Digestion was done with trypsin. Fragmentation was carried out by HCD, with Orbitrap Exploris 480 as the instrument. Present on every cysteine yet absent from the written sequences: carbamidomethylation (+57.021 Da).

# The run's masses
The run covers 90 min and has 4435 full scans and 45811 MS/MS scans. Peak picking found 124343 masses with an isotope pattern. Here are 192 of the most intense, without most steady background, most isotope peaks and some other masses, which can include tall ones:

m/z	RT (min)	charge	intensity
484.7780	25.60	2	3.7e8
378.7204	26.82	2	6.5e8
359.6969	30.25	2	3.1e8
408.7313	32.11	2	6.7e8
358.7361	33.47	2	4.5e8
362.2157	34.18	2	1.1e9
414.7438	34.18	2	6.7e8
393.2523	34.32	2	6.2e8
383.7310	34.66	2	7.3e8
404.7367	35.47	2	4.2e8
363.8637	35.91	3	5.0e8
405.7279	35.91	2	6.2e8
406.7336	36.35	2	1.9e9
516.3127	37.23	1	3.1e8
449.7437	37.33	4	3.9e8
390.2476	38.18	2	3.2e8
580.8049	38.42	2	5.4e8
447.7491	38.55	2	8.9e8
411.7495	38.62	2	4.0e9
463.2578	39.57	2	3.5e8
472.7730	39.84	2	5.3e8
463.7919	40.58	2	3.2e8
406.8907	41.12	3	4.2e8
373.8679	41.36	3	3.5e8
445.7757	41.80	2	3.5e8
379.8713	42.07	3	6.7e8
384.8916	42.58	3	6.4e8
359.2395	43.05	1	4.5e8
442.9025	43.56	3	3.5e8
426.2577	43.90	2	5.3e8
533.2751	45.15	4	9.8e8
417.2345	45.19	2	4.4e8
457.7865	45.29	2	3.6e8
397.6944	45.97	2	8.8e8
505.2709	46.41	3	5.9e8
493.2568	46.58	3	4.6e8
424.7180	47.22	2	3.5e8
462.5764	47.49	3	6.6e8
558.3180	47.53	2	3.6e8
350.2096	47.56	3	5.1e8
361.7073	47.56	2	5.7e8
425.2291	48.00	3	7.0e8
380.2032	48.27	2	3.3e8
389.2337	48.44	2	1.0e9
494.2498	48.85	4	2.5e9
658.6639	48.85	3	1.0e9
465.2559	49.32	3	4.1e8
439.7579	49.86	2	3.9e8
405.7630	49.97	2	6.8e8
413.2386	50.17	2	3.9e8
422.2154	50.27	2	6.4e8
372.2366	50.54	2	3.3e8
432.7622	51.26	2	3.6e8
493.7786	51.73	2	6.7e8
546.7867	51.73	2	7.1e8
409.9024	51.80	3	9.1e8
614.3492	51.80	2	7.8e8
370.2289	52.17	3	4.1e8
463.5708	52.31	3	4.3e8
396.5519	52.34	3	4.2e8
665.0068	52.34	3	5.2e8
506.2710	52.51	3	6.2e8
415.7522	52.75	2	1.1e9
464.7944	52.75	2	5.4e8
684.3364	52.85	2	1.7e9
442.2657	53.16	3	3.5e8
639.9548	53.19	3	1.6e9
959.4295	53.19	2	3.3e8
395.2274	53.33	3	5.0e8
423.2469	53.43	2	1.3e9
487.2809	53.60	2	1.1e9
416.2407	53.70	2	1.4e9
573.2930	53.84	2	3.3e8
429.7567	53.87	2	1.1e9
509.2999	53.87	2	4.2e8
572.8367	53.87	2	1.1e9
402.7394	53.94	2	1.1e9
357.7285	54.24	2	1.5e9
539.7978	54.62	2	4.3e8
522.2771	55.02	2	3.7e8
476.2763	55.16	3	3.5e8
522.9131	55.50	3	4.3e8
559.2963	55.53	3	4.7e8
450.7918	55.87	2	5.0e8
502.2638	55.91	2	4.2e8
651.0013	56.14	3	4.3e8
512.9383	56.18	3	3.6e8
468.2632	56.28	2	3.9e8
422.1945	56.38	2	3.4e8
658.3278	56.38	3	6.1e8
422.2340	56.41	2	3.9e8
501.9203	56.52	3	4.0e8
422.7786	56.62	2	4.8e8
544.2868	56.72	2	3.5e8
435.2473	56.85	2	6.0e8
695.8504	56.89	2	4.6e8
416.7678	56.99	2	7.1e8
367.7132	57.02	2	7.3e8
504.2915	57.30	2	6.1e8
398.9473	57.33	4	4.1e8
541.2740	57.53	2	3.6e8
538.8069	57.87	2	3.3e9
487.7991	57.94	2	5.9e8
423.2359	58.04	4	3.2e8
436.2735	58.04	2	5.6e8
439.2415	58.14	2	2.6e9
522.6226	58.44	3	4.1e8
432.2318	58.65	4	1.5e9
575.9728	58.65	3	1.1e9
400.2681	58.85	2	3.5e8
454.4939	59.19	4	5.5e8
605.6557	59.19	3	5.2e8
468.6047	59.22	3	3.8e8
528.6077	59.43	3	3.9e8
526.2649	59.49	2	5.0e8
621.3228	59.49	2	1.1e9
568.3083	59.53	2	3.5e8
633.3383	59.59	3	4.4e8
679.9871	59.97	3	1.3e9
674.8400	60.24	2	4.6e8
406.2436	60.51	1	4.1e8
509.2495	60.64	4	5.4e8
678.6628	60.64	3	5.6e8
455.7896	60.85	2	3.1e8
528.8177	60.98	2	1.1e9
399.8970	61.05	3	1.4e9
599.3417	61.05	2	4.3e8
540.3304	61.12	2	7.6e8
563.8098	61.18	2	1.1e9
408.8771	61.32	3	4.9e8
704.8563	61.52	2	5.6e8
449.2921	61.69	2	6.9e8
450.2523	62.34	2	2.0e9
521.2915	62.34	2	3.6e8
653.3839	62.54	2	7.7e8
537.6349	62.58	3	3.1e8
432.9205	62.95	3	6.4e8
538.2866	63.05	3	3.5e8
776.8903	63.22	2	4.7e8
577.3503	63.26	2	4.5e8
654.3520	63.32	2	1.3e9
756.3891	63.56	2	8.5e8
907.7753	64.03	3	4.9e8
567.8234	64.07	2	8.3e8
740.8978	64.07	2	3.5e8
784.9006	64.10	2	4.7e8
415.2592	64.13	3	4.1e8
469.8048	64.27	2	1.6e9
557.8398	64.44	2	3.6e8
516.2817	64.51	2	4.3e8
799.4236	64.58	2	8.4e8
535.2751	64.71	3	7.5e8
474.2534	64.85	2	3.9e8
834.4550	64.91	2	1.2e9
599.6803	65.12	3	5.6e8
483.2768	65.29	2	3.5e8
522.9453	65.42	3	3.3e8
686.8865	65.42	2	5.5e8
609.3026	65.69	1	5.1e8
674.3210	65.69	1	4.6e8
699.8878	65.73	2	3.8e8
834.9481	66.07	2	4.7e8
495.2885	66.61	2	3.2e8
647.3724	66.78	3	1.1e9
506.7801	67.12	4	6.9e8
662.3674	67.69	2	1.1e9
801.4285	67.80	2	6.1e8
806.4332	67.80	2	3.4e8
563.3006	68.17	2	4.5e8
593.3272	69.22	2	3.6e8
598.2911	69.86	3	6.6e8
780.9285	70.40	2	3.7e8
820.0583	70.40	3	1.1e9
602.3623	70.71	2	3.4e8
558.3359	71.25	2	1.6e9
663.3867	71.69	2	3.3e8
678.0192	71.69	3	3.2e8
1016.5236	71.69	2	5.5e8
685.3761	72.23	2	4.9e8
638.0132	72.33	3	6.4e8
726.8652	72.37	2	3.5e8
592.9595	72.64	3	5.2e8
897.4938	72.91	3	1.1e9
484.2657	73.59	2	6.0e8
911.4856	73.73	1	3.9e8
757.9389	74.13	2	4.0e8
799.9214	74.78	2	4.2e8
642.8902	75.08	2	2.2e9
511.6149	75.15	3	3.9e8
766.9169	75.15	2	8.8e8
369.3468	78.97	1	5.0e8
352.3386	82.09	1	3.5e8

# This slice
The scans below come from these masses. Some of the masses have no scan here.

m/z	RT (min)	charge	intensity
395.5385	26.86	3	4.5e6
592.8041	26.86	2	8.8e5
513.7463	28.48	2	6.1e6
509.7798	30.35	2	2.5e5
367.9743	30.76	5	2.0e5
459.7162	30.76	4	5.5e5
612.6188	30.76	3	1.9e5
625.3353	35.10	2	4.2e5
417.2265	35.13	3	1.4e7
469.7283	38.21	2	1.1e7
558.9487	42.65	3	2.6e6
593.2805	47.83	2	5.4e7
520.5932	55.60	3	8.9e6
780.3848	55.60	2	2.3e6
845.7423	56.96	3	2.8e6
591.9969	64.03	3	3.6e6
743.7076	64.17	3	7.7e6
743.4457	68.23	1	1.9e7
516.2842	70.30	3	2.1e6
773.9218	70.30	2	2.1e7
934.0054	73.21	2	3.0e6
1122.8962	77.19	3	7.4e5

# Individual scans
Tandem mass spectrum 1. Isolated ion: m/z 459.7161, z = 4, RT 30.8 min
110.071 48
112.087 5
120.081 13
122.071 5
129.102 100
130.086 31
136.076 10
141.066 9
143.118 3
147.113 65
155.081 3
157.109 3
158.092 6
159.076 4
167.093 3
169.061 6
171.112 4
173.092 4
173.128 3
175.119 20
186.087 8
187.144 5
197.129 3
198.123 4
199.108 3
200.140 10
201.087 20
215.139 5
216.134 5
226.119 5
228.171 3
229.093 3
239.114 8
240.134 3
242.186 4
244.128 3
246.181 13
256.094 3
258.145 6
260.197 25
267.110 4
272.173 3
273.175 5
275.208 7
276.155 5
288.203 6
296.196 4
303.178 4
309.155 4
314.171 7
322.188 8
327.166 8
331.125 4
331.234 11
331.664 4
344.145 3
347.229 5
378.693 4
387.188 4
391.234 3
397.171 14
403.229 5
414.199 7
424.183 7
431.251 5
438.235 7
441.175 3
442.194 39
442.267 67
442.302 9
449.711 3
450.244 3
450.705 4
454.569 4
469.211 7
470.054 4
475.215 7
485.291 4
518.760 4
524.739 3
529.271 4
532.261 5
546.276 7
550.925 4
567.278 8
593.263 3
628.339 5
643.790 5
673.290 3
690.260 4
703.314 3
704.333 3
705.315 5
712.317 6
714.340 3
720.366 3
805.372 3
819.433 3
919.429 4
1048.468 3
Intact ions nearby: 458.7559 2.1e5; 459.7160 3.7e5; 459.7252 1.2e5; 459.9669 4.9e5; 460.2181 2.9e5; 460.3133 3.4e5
Possible sequences:
- ANNIHTHEGGTHESGFK	almost certain
What each peak is:
immonium H 110.071
immonium F 120.081
y1-H2O 129.102
y1-NH3 130.086
y1 147.113
a2 158.092
b2-NH3 169.061
b2 186.087
y4 438.235
b8-NH3++ 450.705
y13+++ 475.215
y10++ 524.739
b5-H2O 532.261
y15+++ 550.925
y5 567.278
y11++ 593.263
y12++ 643.790
y13-H2O++ 703.314
y6 704.333
y13++ 712.317
y7 805.372
y9 919.429
y10 1048.468

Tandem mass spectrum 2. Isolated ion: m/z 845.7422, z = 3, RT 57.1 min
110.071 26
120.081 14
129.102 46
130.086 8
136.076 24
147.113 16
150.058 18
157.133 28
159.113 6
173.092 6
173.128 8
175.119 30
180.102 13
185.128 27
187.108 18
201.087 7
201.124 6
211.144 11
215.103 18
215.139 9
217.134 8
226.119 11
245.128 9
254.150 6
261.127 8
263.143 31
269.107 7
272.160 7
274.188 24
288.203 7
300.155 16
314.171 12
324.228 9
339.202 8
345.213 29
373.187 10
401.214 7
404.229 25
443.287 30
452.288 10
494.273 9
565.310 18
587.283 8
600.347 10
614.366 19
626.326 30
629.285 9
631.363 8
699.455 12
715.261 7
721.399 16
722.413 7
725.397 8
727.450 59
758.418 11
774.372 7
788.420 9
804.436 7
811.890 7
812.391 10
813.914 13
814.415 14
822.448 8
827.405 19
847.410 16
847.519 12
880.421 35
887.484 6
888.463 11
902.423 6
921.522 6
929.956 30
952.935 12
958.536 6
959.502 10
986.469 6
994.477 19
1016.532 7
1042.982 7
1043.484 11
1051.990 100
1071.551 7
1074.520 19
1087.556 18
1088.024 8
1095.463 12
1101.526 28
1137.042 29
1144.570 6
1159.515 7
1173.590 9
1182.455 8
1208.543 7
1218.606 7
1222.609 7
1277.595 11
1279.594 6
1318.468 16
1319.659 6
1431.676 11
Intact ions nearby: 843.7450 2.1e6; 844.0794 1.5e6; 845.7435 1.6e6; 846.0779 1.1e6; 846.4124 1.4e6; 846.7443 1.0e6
Possible sequences:
- IAATHAGVTVGEDGGSHQAVEDVAIM	almost certain
What each peak is:
immonium H 110.071
y1 150.058
a2 157.133
b2 185.128
y2 263.143
int. AVE 300.155
b4-H2O 339.202
b5 494.273
b6 565.310
b8 721.399
b9-H2O 804.436
b9 822.448
b19++ 880.421
b10 921.522
b20++ 929.956
b21++ 994.477
b22-H2O++ 1042.982
b22-NH3++ 1043.484
b22++ 1051.990
b23++ 1101.526
b24++ 1137.042
b13 1222.609

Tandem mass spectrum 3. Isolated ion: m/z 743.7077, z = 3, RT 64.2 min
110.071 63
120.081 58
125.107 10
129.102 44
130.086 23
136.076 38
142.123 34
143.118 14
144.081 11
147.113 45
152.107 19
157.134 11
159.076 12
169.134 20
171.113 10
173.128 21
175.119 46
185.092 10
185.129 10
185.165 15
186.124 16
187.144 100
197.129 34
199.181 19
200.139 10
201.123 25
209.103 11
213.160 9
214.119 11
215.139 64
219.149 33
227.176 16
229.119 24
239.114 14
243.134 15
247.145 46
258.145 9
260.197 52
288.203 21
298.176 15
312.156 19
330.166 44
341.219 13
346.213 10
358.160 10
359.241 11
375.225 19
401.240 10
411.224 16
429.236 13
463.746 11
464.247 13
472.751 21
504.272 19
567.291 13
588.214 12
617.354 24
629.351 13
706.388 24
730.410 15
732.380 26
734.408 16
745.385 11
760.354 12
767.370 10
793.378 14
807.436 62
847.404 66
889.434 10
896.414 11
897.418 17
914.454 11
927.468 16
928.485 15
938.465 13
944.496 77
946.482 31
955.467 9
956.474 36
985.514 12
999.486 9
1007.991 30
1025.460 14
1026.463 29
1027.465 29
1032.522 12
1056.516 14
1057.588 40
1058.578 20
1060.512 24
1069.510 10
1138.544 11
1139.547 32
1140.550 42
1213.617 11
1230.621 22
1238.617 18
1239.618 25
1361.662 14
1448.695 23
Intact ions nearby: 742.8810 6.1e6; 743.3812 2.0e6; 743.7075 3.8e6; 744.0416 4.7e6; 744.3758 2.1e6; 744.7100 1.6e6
Possible sequences:
- LTTSGIAHSMGLNVDDIEDIK	almost certain
What each peak is:
immonium H 110.071
y1-H2O 129.102
y1-NH3 130.086
y1 147.113
a2 187.144
b2-H2O 197.129
b2 215.139
int. SGI 258.145
y2 260.197
b3-H2O 298.176
int. DIE 358.160
y3 375.225
y4 504.272
y5 617.354
y6 732.380
y14++ 793.378
y7 847.404
y8 946.482
b10 999.486
y19++ 1007.991
b11 1056.516
y9 1060.512
y11 1230.621
y12 1361.662
y13 1448.695
Another precursor seems to contribute: LDTVLHTFAEAIR (2+, m/z 743.41): y1 175.119, b2 229.119, y2 288.203, b3 330.166, y3 359.241, b4 429.236, y6 706.388, y7 807.436, y8 944.496

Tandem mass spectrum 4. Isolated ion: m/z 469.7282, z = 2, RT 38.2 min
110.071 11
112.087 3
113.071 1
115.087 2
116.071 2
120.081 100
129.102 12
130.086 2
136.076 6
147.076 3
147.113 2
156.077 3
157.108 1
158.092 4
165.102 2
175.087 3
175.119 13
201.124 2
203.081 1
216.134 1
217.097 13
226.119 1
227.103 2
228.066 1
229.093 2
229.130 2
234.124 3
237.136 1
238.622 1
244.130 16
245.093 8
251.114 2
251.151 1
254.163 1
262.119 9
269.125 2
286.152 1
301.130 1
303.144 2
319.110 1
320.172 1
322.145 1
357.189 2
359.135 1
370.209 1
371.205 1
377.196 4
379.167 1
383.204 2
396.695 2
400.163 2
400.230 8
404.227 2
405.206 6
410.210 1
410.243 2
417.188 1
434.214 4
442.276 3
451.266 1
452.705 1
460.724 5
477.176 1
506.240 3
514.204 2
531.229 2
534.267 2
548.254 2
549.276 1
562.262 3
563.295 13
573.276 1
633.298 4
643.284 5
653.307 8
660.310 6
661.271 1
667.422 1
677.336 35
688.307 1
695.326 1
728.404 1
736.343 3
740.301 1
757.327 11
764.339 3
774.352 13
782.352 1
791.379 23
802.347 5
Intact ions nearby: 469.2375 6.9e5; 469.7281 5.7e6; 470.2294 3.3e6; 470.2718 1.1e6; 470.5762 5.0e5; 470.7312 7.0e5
Possible sequences:
- ERFEAMR	almost certain
What each peak is:
immonium R-NH3 112.087
immonium F 120.081
y1-H2O 157.108
y1-NH3 158.092
y1 175.119
b2-NH3 269.125
b2 286.152
y3 377.196
y6-NH3++ 396.695
y6++ 405.206
p-H2O++ 460.724
y4 506.240
a4 534.267
b4 562.262
b5 633.298
y5 653.307
a6 736.343
b6 764.339

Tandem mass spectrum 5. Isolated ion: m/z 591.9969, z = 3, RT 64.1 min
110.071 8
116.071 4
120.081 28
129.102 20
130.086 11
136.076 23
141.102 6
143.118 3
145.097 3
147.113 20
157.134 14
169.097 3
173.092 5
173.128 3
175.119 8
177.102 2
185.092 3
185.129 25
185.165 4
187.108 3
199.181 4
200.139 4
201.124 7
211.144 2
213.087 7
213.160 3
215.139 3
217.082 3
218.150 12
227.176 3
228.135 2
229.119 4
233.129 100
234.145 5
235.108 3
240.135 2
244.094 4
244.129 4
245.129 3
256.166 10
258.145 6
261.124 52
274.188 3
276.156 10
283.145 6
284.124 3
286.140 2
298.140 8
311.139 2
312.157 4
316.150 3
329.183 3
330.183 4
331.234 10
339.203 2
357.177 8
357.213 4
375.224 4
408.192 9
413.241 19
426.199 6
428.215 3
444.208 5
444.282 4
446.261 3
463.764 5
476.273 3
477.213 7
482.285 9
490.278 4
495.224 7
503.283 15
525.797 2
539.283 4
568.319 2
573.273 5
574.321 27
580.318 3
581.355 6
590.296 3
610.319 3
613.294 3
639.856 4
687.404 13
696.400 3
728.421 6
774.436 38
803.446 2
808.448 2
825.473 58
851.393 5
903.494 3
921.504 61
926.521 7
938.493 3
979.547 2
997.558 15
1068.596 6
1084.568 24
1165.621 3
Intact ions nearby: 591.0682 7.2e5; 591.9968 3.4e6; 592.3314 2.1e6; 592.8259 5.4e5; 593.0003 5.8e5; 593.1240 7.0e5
Possible sequences:
- APDVILNIDHIEPISK	highly likely
What each peak is:
immonium H 110.071
y1-H2O 129.102
y1-NH3 130.086
a2 141.102
y1 147.113
b2 169.097
y2 234.145
b3 284.124
y4 444.282
y15+++ 568.319
y11++ 639.856
y12++ 696.400
y14++ 803.446
y8 938.493
y10 1165.621

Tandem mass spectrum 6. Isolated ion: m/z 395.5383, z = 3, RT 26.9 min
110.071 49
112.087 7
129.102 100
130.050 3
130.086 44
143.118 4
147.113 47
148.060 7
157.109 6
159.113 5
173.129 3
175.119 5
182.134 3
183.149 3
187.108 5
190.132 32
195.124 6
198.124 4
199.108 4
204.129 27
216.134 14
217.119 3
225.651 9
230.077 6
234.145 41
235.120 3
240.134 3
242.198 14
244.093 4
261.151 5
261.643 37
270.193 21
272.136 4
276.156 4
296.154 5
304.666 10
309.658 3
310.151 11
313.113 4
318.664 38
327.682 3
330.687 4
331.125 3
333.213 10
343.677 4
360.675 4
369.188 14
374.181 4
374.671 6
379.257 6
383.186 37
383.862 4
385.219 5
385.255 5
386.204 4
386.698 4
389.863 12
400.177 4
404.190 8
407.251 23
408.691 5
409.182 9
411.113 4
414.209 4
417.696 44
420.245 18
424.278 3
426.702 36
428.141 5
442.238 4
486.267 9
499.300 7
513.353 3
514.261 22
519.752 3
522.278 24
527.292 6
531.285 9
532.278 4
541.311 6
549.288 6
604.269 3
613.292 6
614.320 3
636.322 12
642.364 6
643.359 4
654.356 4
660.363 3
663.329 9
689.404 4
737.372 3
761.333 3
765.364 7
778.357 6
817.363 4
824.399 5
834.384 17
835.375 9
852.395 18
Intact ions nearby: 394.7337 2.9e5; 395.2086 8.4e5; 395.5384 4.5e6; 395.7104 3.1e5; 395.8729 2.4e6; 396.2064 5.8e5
Possible sequences:
- RIHDNESVSK	almost certain
What each peak is:
immonium H 110.071
immonium R-NH3 112.087
y1-H2O 129.102
y1-NH3 130.086
y1 147.113
int. SV-CO 159.113
int. SV 187.108
b3-H2O++ 195.124
b3++ 204.129
y2-H2O 216.134
y2-NH3 217.119
int. DN 230.077
y2 234.145
a2 242.198
int. NE 244.093
b4++ 261.643
b2 270.193
b5-H2O++ 309.658
b5-NH3++ 310.151
int. NES-H2O 313.113
b5++ 318.664
int. NES 331.125
y3 333.213
b6-H2O++ 374.181
b6-NH3++ 374.671
a3 379.257
b6++ 383.186
p-NH3+++ 389.863
b3 407.251
b7-H2O++ 417.696
y4 420.245
b7++ 426.702
b9++ 519.752
b4 522.278
y5 549.288
b5 636.322
y6 663.329
a6 737.372
y7-NH3 761.333
b6 765.364
y7 778.357
a7 824.399
b7-H2O 834.384
b7-NH3 835.375
b7 852.395

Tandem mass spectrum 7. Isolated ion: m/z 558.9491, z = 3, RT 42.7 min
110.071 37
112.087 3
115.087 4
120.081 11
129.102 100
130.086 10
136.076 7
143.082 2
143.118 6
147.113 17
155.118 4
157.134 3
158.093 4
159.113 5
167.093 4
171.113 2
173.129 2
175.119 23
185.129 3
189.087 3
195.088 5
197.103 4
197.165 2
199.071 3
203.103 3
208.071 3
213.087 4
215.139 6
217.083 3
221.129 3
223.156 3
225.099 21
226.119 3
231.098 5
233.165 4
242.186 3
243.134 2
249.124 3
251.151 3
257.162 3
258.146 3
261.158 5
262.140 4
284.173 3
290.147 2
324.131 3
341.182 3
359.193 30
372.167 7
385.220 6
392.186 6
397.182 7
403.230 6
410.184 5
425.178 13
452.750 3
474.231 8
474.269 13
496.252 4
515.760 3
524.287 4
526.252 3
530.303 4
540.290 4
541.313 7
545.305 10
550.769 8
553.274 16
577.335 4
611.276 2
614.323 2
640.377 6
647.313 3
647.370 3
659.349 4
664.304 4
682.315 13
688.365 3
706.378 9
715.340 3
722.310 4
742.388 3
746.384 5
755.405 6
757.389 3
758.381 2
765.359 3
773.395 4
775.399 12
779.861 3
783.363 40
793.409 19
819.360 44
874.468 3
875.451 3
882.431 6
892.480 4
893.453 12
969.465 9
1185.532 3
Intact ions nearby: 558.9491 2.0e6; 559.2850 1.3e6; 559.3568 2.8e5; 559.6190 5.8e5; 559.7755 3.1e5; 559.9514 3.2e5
Possible sequences:
- KLFTSESVTEGHPDK	almost certain
What each peak is:
immonium H 110.071
immonium F 120.081
y1-H2O 129.102
y1-NH3 130.086
y1 147.113
b2 242.186
y2 262.140
int. EGH 324.131
y3-H2O 341.182
y3 359.193
y7++ 392.186
int. TEGH 425.178
y4 496.252
y5 553.274
b5 577.335
y6-H2O 664.304
y6 682.315
b6-H2O 688.365
b6 706.378
y7-H2O 765.359
b7-H2O 775.399
y7 783.363
b7 793.409
b8-H2O 874.468
b8-NH3 875.451
y8 882.431
b8 892.480
y9 969.465
y11 1185.532
Another precursor seems to contribute: KGQNIVDM(ox)NNAAIDR (3+, m/z 558.95): y1 175.119, y2 290.147, y3 403.230, y4 474.269, b5 541.313, y5 545.305, b6 640.377, y6 659.349, b7 755.405, y7 773.395

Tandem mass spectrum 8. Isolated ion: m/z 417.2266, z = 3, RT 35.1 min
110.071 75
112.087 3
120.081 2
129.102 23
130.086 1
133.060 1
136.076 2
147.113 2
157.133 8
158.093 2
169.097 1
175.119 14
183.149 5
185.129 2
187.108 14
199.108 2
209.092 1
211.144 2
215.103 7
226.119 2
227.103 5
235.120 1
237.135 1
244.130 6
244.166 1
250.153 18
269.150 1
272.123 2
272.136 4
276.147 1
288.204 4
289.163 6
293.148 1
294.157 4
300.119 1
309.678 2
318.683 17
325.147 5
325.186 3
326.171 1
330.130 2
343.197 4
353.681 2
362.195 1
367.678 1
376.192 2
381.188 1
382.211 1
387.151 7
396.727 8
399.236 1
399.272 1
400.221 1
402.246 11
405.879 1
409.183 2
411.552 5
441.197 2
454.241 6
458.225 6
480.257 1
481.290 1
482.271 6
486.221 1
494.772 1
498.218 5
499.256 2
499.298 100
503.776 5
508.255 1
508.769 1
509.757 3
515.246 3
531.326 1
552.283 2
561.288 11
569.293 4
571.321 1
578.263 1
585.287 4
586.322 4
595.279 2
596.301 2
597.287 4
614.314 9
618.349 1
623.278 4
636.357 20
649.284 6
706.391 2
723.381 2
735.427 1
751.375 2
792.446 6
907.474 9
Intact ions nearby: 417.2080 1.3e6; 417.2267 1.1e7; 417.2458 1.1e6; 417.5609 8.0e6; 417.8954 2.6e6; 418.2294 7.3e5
Possible sequences:
- KDVDGVHPINR	almost certain
What each peak is:
immonium H 110.071
immonium R-NH3 112.087
y1-NH3 158.093
y1 175.119
int. PI-CO 183.149
int. DV-CO 187.108
int. PI 211.144
int. DV 215.103
b2-H2O 226.119
b2-NH3 227.103
int. HP 235.120
int. VH 237.135
b2 244.130
y4++ 250.153
int. VDG 272.123
y2-NH3 272.136
y2 289.163
int. GVH 294.157
y5++ 318.683
b3-H2O 325.186
b3-NH3 326.171
int. DVD 330.130
b3 343.197
b7-NH3++ 367.678
b7++ 376.192
int. DVDG 387.151
y7++ 396.727
y3 402.246
int. DGVH 409.183
p-NH3+++ 411.552
b4-NH3 441.197
y8++ 454.241
b4 458.225
y4-H2O 481.290
y4-NH3 482.271
y9-H2O++ 494.772
b5-NH3 498.218
y4 499.298
y9++ 503.776
b5 515.246
y10-H2O++ 552.283
y10++ 561.288
a6 586.322
b6-H2O 596.301
b6-NH3 597.287
b6 614.314
y5 636.357
a7 723.381
y6 735.427
b7 751.375
y7 792.446
y8 907.474

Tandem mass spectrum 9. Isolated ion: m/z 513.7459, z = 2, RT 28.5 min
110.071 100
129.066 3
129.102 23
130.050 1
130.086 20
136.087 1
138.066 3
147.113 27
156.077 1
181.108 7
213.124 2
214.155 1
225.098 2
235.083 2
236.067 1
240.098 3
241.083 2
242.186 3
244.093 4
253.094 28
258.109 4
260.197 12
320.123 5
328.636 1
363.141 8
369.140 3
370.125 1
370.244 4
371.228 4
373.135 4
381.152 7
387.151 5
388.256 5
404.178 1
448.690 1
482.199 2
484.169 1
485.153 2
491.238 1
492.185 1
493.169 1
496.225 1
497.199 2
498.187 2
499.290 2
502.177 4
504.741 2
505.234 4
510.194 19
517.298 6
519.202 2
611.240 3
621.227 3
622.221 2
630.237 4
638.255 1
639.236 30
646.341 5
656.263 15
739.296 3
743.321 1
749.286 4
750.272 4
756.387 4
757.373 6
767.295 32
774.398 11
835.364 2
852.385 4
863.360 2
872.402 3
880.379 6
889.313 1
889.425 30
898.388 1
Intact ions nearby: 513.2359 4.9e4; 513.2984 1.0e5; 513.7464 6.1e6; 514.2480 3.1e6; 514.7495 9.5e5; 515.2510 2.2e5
Possible sequences:
- ENHEQELK	almost certain
What each peak is:
immonium H 110.071
y1-H2O 129.102
y1-NH3 130.086
y1 147.113
int. EQ-H2O 240.098
y2-H2O 242.186
b2 244.093
int. EQ 258.109
y2 260.197
b3-H2O 363.141
int. EQE-H2O 369.140
y3-H2O 371.228
b3 381.152
int. EQE 387.151
a4 482.199
b4-H2O 492.185
b4-NH3 493.169
y4-H2O 499.290
p-H2O++ 504.741
p-NH3++ 505.234
b4 510.194
y4 517.298
b5-NH3 621.227
b5 638.255
y5 646.341
a6 739.296
b6-H2O 749.286
b6-NH3 750.272
b6 767.295
a7 852.385
b7-NH3 863.360
b7 880.379

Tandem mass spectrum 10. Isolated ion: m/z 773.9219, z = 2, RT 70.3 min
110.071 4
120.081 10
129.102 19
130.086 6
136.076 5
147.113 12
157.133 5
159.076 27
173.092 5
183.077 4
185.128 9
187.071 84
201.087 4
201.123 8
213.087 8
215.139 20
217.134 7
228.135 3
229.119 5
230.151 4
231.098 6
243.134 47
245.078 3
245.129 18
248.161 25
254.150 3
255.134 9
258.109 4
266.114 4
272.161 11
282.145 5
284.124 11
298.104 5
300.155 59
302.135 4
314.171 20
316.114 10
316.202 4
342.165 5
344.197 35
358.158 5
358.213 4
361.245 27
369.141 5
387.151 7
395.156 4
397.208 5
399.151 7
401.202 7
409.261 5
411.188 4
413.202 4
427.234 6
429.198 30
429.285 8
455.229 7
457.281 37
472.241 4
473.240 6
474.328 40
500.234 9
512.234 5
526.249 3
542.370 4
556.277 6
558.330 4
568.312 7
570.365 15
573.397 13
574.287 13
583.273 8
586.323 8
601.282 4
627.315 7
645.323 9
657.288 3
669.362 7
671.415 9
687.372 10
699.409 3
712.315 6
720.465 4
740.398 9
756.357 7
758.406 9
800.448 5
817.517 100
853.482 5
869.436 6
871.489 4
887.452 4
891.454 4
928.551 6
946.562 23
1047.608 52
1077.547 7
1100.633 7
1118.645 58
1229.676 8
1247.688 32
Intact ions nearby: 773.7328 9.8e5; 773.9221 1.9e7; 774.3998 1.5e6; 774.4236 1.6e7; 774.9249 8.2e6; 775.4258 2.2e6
Possible sequences:
- DALEATEPFVIITK	almost certain
What each peak is:
immonium F 120.081
y1-H2O 129.102
y1-NH3 130.086
y1 147.113
int. AL-CO 157.133
a2 159.076
int. AT 173.092
int. EA-H2O 183.077
int. AL 185.128
b2 187.071
int. EA 201.087
int. TE-H2O 213.087
int. IT 215.139
int. PF-CO 217.134
y2-H2O 230.151
int. TE 231.098
int. LE 243.134
int. PF 245.129
y2 248.161
a3 272.161
b3-H2O 282.145
int. EAT-H2O 284.124
b3 300.155
int. EAT 302.135
int. ALE 314.171
int. PFV 344.197
y3 361.245
a4 401.202
y7++ 409.261
b4-H2O 411.188
b4 429.198
int. PFVI 457.281
a5 472.241
int. EPFV 473.240
y4 474.328
b5 500.234
int. PFVII 570.365
y5 573.397
b6-H2O 583.273
b6 601.282
int. PFVIIT 671.415
b7-H2O 712.315
y6 720.465
y7 817.517
y8-H2O 928.551
y8 946.562
y9 1047.608
y10-H2O 1100.633
y10 1118.645
y11-H2O 1229.676
y11 1247.688

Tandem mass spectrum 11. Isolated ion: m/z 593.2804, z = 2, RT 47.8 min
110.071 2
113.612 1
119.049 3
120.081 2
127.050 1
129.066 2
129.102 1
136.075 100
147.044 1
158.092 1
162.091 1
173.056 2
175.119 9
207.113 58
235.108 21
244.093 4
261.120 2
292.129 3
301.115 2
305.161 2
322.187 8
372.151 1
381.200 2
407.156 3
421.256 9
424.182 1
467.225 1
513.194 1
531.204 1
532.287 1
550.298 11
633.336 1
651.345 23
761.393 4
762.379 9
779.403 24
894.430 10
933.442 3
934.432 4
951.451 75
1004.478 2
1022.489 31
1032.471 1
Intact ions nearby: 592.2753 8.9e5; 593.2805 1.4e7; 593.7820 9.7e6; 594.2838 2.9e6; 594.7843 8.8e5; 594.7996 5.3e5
Possible sequences:
- YAGDQTEVFR	almost certain
What each peak is:
immonium F 120.081
int. AG 129.066
immonium Y 136.075
y1-NH3 158.092
int. GD 173.056
y1 175.119
a2 207.113
b2 235.108
int. DQ 244.093
b3 292.129
int. GDQ 301.115
y2-NH3 305.161
y2 322.187
int. AGDQ 372.151
y6-H2O++ 381.200
b4 407.156
y3 421.256
y8-H2O++ 467.225
y4-H2O 532.287
y4 550.298
y5-H2O 633.336
y5 651.345
y6-H2O 761.393
y6-NH3 762.379
y6 779.403
y7 894.430
y8-H2O 933.442
y8-NH3 934.432
y8 951.451
y9-H2O 1004.478
y9 1022.489

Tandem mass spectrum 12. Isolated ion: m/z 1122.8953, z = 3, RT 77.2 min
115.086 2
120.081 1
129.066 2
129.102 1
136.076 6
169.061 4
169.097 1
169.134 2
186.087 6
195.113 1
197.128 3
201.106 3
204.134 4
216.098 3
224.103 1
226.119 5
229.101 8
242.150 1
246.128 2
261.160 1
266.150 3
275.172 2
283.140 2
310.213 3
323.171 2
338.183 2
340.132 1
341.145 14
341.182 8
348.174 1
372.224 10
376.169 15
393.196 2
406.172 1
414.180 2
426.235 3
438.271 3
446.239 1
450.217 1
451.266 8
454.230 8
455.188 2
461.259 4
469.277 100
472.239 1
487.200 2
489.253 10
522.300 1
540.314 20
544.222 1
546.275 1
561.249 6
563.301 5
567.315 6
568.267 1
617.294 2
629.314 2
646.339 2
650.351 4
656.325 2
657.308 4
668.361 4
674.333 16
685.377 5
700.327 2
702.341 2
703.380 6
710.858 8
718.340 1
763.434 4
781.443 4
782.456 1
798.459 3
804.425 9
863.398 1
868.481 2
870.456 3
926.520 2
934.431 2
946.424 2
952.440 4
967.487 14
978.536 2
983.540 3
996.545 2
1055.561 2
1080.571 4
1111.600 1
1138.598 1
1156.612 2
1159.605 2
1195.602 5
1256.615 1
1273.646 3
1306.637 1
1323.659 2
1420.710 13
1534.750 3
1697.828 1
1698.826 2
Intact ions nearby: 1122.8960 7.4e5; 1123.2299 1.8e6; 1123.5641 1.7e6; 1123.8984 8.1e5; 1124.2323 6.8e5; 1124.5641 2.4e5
Possible sequences:
- GQPMFLPVIQETLSQYNPQDIYTYAPPAGK	almost certain
What each peak is:
immonium F 120.081
int. AG 129.066
y1-H2O 129.102
immonium Y 136.076
b2-NH3 169.061
int. AP 169.097
int. PV-CO 169.134
b2 186.087
int. PP 195.113
int. PV 197.128
int. PM-CO 201.106
y2 204.134
int. SQ 216.098
int. QP 226.119
int. PM 229.101
int. IQ 242.150
int. FL 261.160
int. APP 266.150
y3 275.172
b3 283.140
int. LPV 310.213
int. PPAG 323.171
int. PQD 341.145
y4 372.224
int. PMF 376.169
int. QYN 406.172
b4 414.180
int. PVIQ 438.271
int. PQDI 454.230
int. NPQD 455.188
y5 469.277
int. IQET 472.239
int. PMFL 489.253
y6 540.314
b5-NH3 544.222
b5 561.249
int. PVIQE 567.315
int. PQDIY 617.294
a6 646.339
b6-H2O 656.325
b6-NH3 657.308
int. PVIQET 668.361
b6 674.333
int. PMFLPV 685.377
y13-NH3++ 702.341
y7 703.380
y13++ 710.858
int. PQDIYT 718.340
y8 804.425
b8 870.456
y9 967.487
b9 983.540
y10 1080.571
b10 1111.600
y11 1195.602
y12-NH3 1306.637
y12 1323.659
y13 1420.710
y14 1534.750
y15 1697.828
y15 iso1 1698.826

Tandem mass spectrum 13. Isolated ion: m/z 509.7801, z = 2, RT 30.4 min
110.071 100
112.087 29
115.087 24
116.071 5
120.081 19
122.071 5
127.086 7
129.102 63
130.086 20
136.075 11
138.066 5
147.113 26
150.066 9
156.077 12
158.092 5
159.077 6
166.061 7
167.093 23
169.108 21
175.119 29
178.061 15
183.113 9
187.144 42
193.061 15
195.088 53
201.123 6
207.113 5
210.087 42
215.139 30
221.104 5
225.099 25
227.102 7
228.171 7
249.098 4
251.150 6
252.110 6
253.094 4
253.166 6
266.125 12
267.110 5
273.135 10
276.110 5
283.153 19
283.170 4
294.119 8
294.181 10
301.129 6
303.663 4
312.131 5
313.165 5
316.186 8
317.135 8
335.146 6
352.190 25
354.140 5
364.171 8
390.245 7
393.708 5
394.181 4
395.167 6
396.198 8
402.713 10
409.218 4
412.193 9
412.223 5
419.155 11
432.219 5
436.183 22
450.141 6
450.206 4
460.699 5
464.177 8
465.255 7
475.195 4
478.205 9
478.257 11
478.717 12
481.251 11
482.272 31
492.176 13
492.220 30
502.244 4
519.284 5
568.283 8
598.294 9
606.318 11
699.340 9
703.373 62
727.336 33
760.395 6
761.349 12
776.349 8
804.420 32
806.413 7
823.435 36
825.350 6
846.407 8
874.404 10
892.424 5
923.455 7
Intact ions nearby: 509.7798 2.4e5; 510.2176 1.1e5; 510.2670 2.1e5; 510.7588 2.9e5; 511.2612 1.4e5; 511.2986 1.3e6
Possible sequences:
- TLTPSESKR	almost certain
What each peak is:
immonium R-NH3 112.087
y1-NH3 158.092
y1 175.119
a2 187.144
b2 215.139
y5++ 303.663
b3 316.186
y6++ 352.190
y3 390.245
y7-H2O++ 393.708
y7++ 402.713
y4 519.284
y5 606.318
y6 703.373
y7 804.420

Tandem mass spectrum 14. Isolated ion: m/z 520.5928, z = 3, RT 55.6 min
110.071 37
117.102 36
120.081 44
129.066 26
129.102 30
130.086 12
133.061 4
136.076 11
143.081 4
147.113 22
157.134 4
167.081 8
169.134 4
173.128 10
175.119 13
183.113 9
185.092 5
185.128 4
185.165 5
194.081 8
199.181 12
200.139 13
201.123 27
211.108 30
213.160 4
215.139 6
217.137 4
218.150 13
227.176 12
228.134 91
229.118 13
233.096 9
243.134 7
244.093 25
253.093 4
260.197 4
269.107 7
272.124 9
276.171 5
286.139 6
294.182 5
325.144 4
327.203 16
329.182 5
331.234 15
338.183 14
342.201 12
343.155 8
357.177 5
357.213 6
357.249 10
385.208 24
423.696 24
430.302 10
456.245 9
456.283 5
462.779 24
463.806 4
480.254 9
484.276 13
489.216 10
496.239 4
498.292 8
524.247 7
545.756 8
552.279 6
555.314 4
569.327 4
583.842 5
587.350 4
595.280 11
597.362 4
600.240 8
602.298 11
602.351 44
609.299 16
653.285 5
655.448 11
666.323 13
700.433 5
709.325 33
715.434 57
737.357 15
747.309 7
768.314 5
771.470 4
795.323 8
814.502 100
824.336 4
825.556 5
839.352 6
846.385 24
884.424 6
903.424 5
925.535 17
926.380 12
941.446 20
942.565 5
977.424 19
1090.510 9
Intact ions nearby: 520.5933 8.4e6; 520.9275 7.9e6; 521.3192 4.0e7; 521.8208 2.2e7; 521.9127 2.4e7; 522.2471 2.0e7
Possible sequences:
- GADILLMHNAGEYR	almost certain
What each peak is:
immonium H 110.071
b2 129.066
immonium Y 136.076
y1 175.119
b3 244.093
a4 329.182
y2 338.183
int. DIL 342.201
b4 357.177
y7++ 423.696
y8++ 489.216
y4 524.247
y9++ 545.756
y5 595.280
y10++ 602.298
y6 709.325
y7 846.385
y8 977.424
y9 1090.510
Another precursor seems to contribute: VQVIGDVIAK (2+, m/z 521.32): y1 147.113, y2 218.150, b2 228.134, b3 327.203, y3 331.234, y4 430.302, y6 602.351, y7 715.434, y8 814.502, y9 942.565

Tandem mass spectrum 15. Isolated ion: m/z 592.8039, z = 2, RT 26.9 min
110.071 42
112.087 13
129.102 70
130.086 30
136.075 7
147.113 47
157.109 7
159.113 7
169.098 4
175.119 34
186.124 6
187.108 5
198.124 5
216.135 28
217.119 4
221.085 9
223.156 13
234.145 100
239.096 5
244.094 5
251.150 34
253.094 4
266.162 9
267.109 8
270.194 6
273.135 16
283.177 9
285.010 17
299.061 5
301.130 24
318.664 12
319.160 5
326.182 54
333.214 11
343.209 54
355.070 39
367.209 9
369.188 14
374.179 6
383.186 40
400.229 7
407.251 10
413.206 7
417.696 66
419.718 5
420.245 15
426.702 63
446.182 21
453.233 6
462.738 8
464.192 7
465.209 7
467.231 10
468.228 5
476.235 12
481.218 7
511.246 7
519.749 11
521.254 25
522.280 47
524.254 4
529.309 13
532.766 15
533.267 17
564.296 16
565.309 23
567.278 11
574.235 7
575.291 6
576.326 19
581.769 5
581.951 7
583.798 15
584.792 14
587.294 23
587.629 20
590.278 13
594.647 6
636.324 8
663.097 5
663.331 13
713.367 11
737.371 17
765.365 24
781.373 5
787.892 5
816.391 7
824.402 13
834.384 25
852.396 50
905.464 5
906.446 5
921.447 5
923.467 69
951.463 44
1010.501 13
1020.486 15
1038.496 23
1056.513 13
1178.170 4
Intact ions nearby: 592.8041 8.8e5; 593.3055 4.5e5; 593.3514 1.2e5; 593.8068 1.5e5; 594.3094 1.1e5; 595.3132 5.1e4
Same neutral mass as scan 6, in a different charge state and at about the same time. Shared peaks include scan 6's b7, b7++, b9++, y1, y2, y3, y4 and y6.
Possible sequences:
- RIHDNESVSK	almost certain
What each peak is:
immonium H 110.071
immonium R-NH3 112.087
y1-H2O 129.102
y1-NH3 130.086
y1 147.113
int. SV-CO 159.113
int. SV-H2O 169.098
int. SV 187.108
y2-H2O 216.135
y2-NH3 217.119
int. IH-CO 223.156
y2 234.145
int. NE 244.094
int. IH 251.150
int. HD 253.094
b2 270.194
b5++ 318.664
y3 333.214
b6-H2O++ 374.179
b6++ 383.186
b3 407.251
b7-H2O++ 417.696
y4 420.245
b7++ 426.702
b8-H2O++ 467.231
b8++ 476.235
b9++ 519.749
b4 522.280
p-H2O++ 583.798
b5 636.324
y6 663.331
a6 737.371
b6 765.365
a7 824.402
b7-H2O 834.384
b7 852.396
a8 923.467
b8 951.463
a9 1010.501
b9-H2O 1020.486
b9 1038.496

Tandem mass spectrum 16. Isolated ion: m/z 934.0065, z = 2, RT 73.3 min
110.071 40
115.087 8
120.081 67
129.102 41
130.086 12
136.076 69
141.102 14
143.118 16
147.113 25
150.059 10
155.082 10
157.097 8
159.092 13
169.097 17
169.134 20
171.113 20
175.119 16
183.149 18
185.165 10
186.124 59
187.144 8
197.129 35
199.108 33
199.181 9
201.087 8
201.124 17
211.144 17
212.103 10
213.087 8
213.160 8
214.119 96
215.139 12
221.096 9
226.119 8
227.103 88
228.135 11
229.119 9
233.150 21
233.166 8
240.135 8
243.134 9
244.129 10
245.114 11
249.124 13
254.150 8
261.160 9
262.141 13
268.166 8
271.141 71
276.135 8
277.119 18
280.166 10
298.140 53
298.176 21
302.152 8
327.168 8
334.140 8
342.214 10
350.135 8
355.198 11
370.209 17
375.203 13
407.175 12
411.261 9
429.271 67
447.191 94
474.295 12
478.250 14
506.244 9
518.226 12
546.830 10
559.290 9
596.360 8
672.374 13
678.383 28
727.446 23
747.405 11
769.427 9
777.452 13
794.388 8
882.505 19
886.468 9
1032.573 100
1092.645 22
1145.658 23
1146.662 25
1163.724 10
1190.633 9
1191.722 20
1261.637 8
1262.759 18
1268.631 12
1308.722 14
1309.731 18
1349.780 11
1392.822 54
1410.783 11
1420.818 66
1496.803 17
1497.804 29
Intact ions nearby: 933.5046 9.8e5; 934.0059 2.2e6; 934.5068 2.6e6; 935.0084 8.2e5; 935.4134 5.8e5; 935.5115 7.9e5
Possible sequences:
- LGVDLDRLPLVASAPEAM	almost certain
What each peak is:
a2 143.118
y1 150.059
b2 171.113
y2 221.096
y3 350.135
y4 447.191
y5 518.226
b10++ 546.830
b11++ 596.360
b7 769.427
b8 882.505
b10 1092.645
a11 1163.724
b11 1191.722
b12 1262.759
b13 1349.780
a14 1392.822
b14 1420.818

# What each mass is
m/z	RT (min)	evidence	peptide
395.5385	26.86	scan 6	RIHDNESVSK
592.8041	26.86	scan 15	RIHDNESVSK
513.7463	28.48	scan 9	ENHEQELK
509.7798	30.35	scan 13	TLTPSESKR
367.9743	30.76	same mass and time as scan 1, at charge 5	ANNIHTHEGGTHESGFK
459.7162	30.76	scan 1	ANNIHTHEGGTHESGFK
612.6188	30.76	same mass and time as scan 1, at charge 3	ANNIHTHEGGTHESGFK
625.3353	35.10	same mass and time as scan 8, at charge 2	KDVDGVHPINR
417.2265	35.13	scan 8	KDVDGVHPINR
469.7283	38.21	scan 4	ERFEAMR
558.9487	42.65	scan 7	KLFTSESVTEGHPDK
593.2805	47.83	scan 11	YAGDQTEVFR
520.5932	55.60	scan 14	GADILLMHNAGEYR
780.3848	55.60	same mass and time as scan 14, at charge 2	GADILLMHNAGEYR
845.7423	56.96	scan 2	IAATHAGVTVGEDGGSHQAVEDVAIM
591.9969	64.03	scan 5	APDVILNIDHIEPISK
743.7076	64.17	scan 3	LTTSGIAHSMGLNVDDIEDIK
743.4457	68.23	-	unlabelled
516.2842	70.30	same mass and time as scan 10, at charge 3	DALEATEPFVIITK
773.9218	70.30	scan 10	DALEATEPFVIITK
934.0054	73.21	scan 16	LGVDLDRLPLVASAPEAM
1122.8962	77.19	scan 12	GQPMFLPVIQETLSQYNPQDIYTYAPPAGK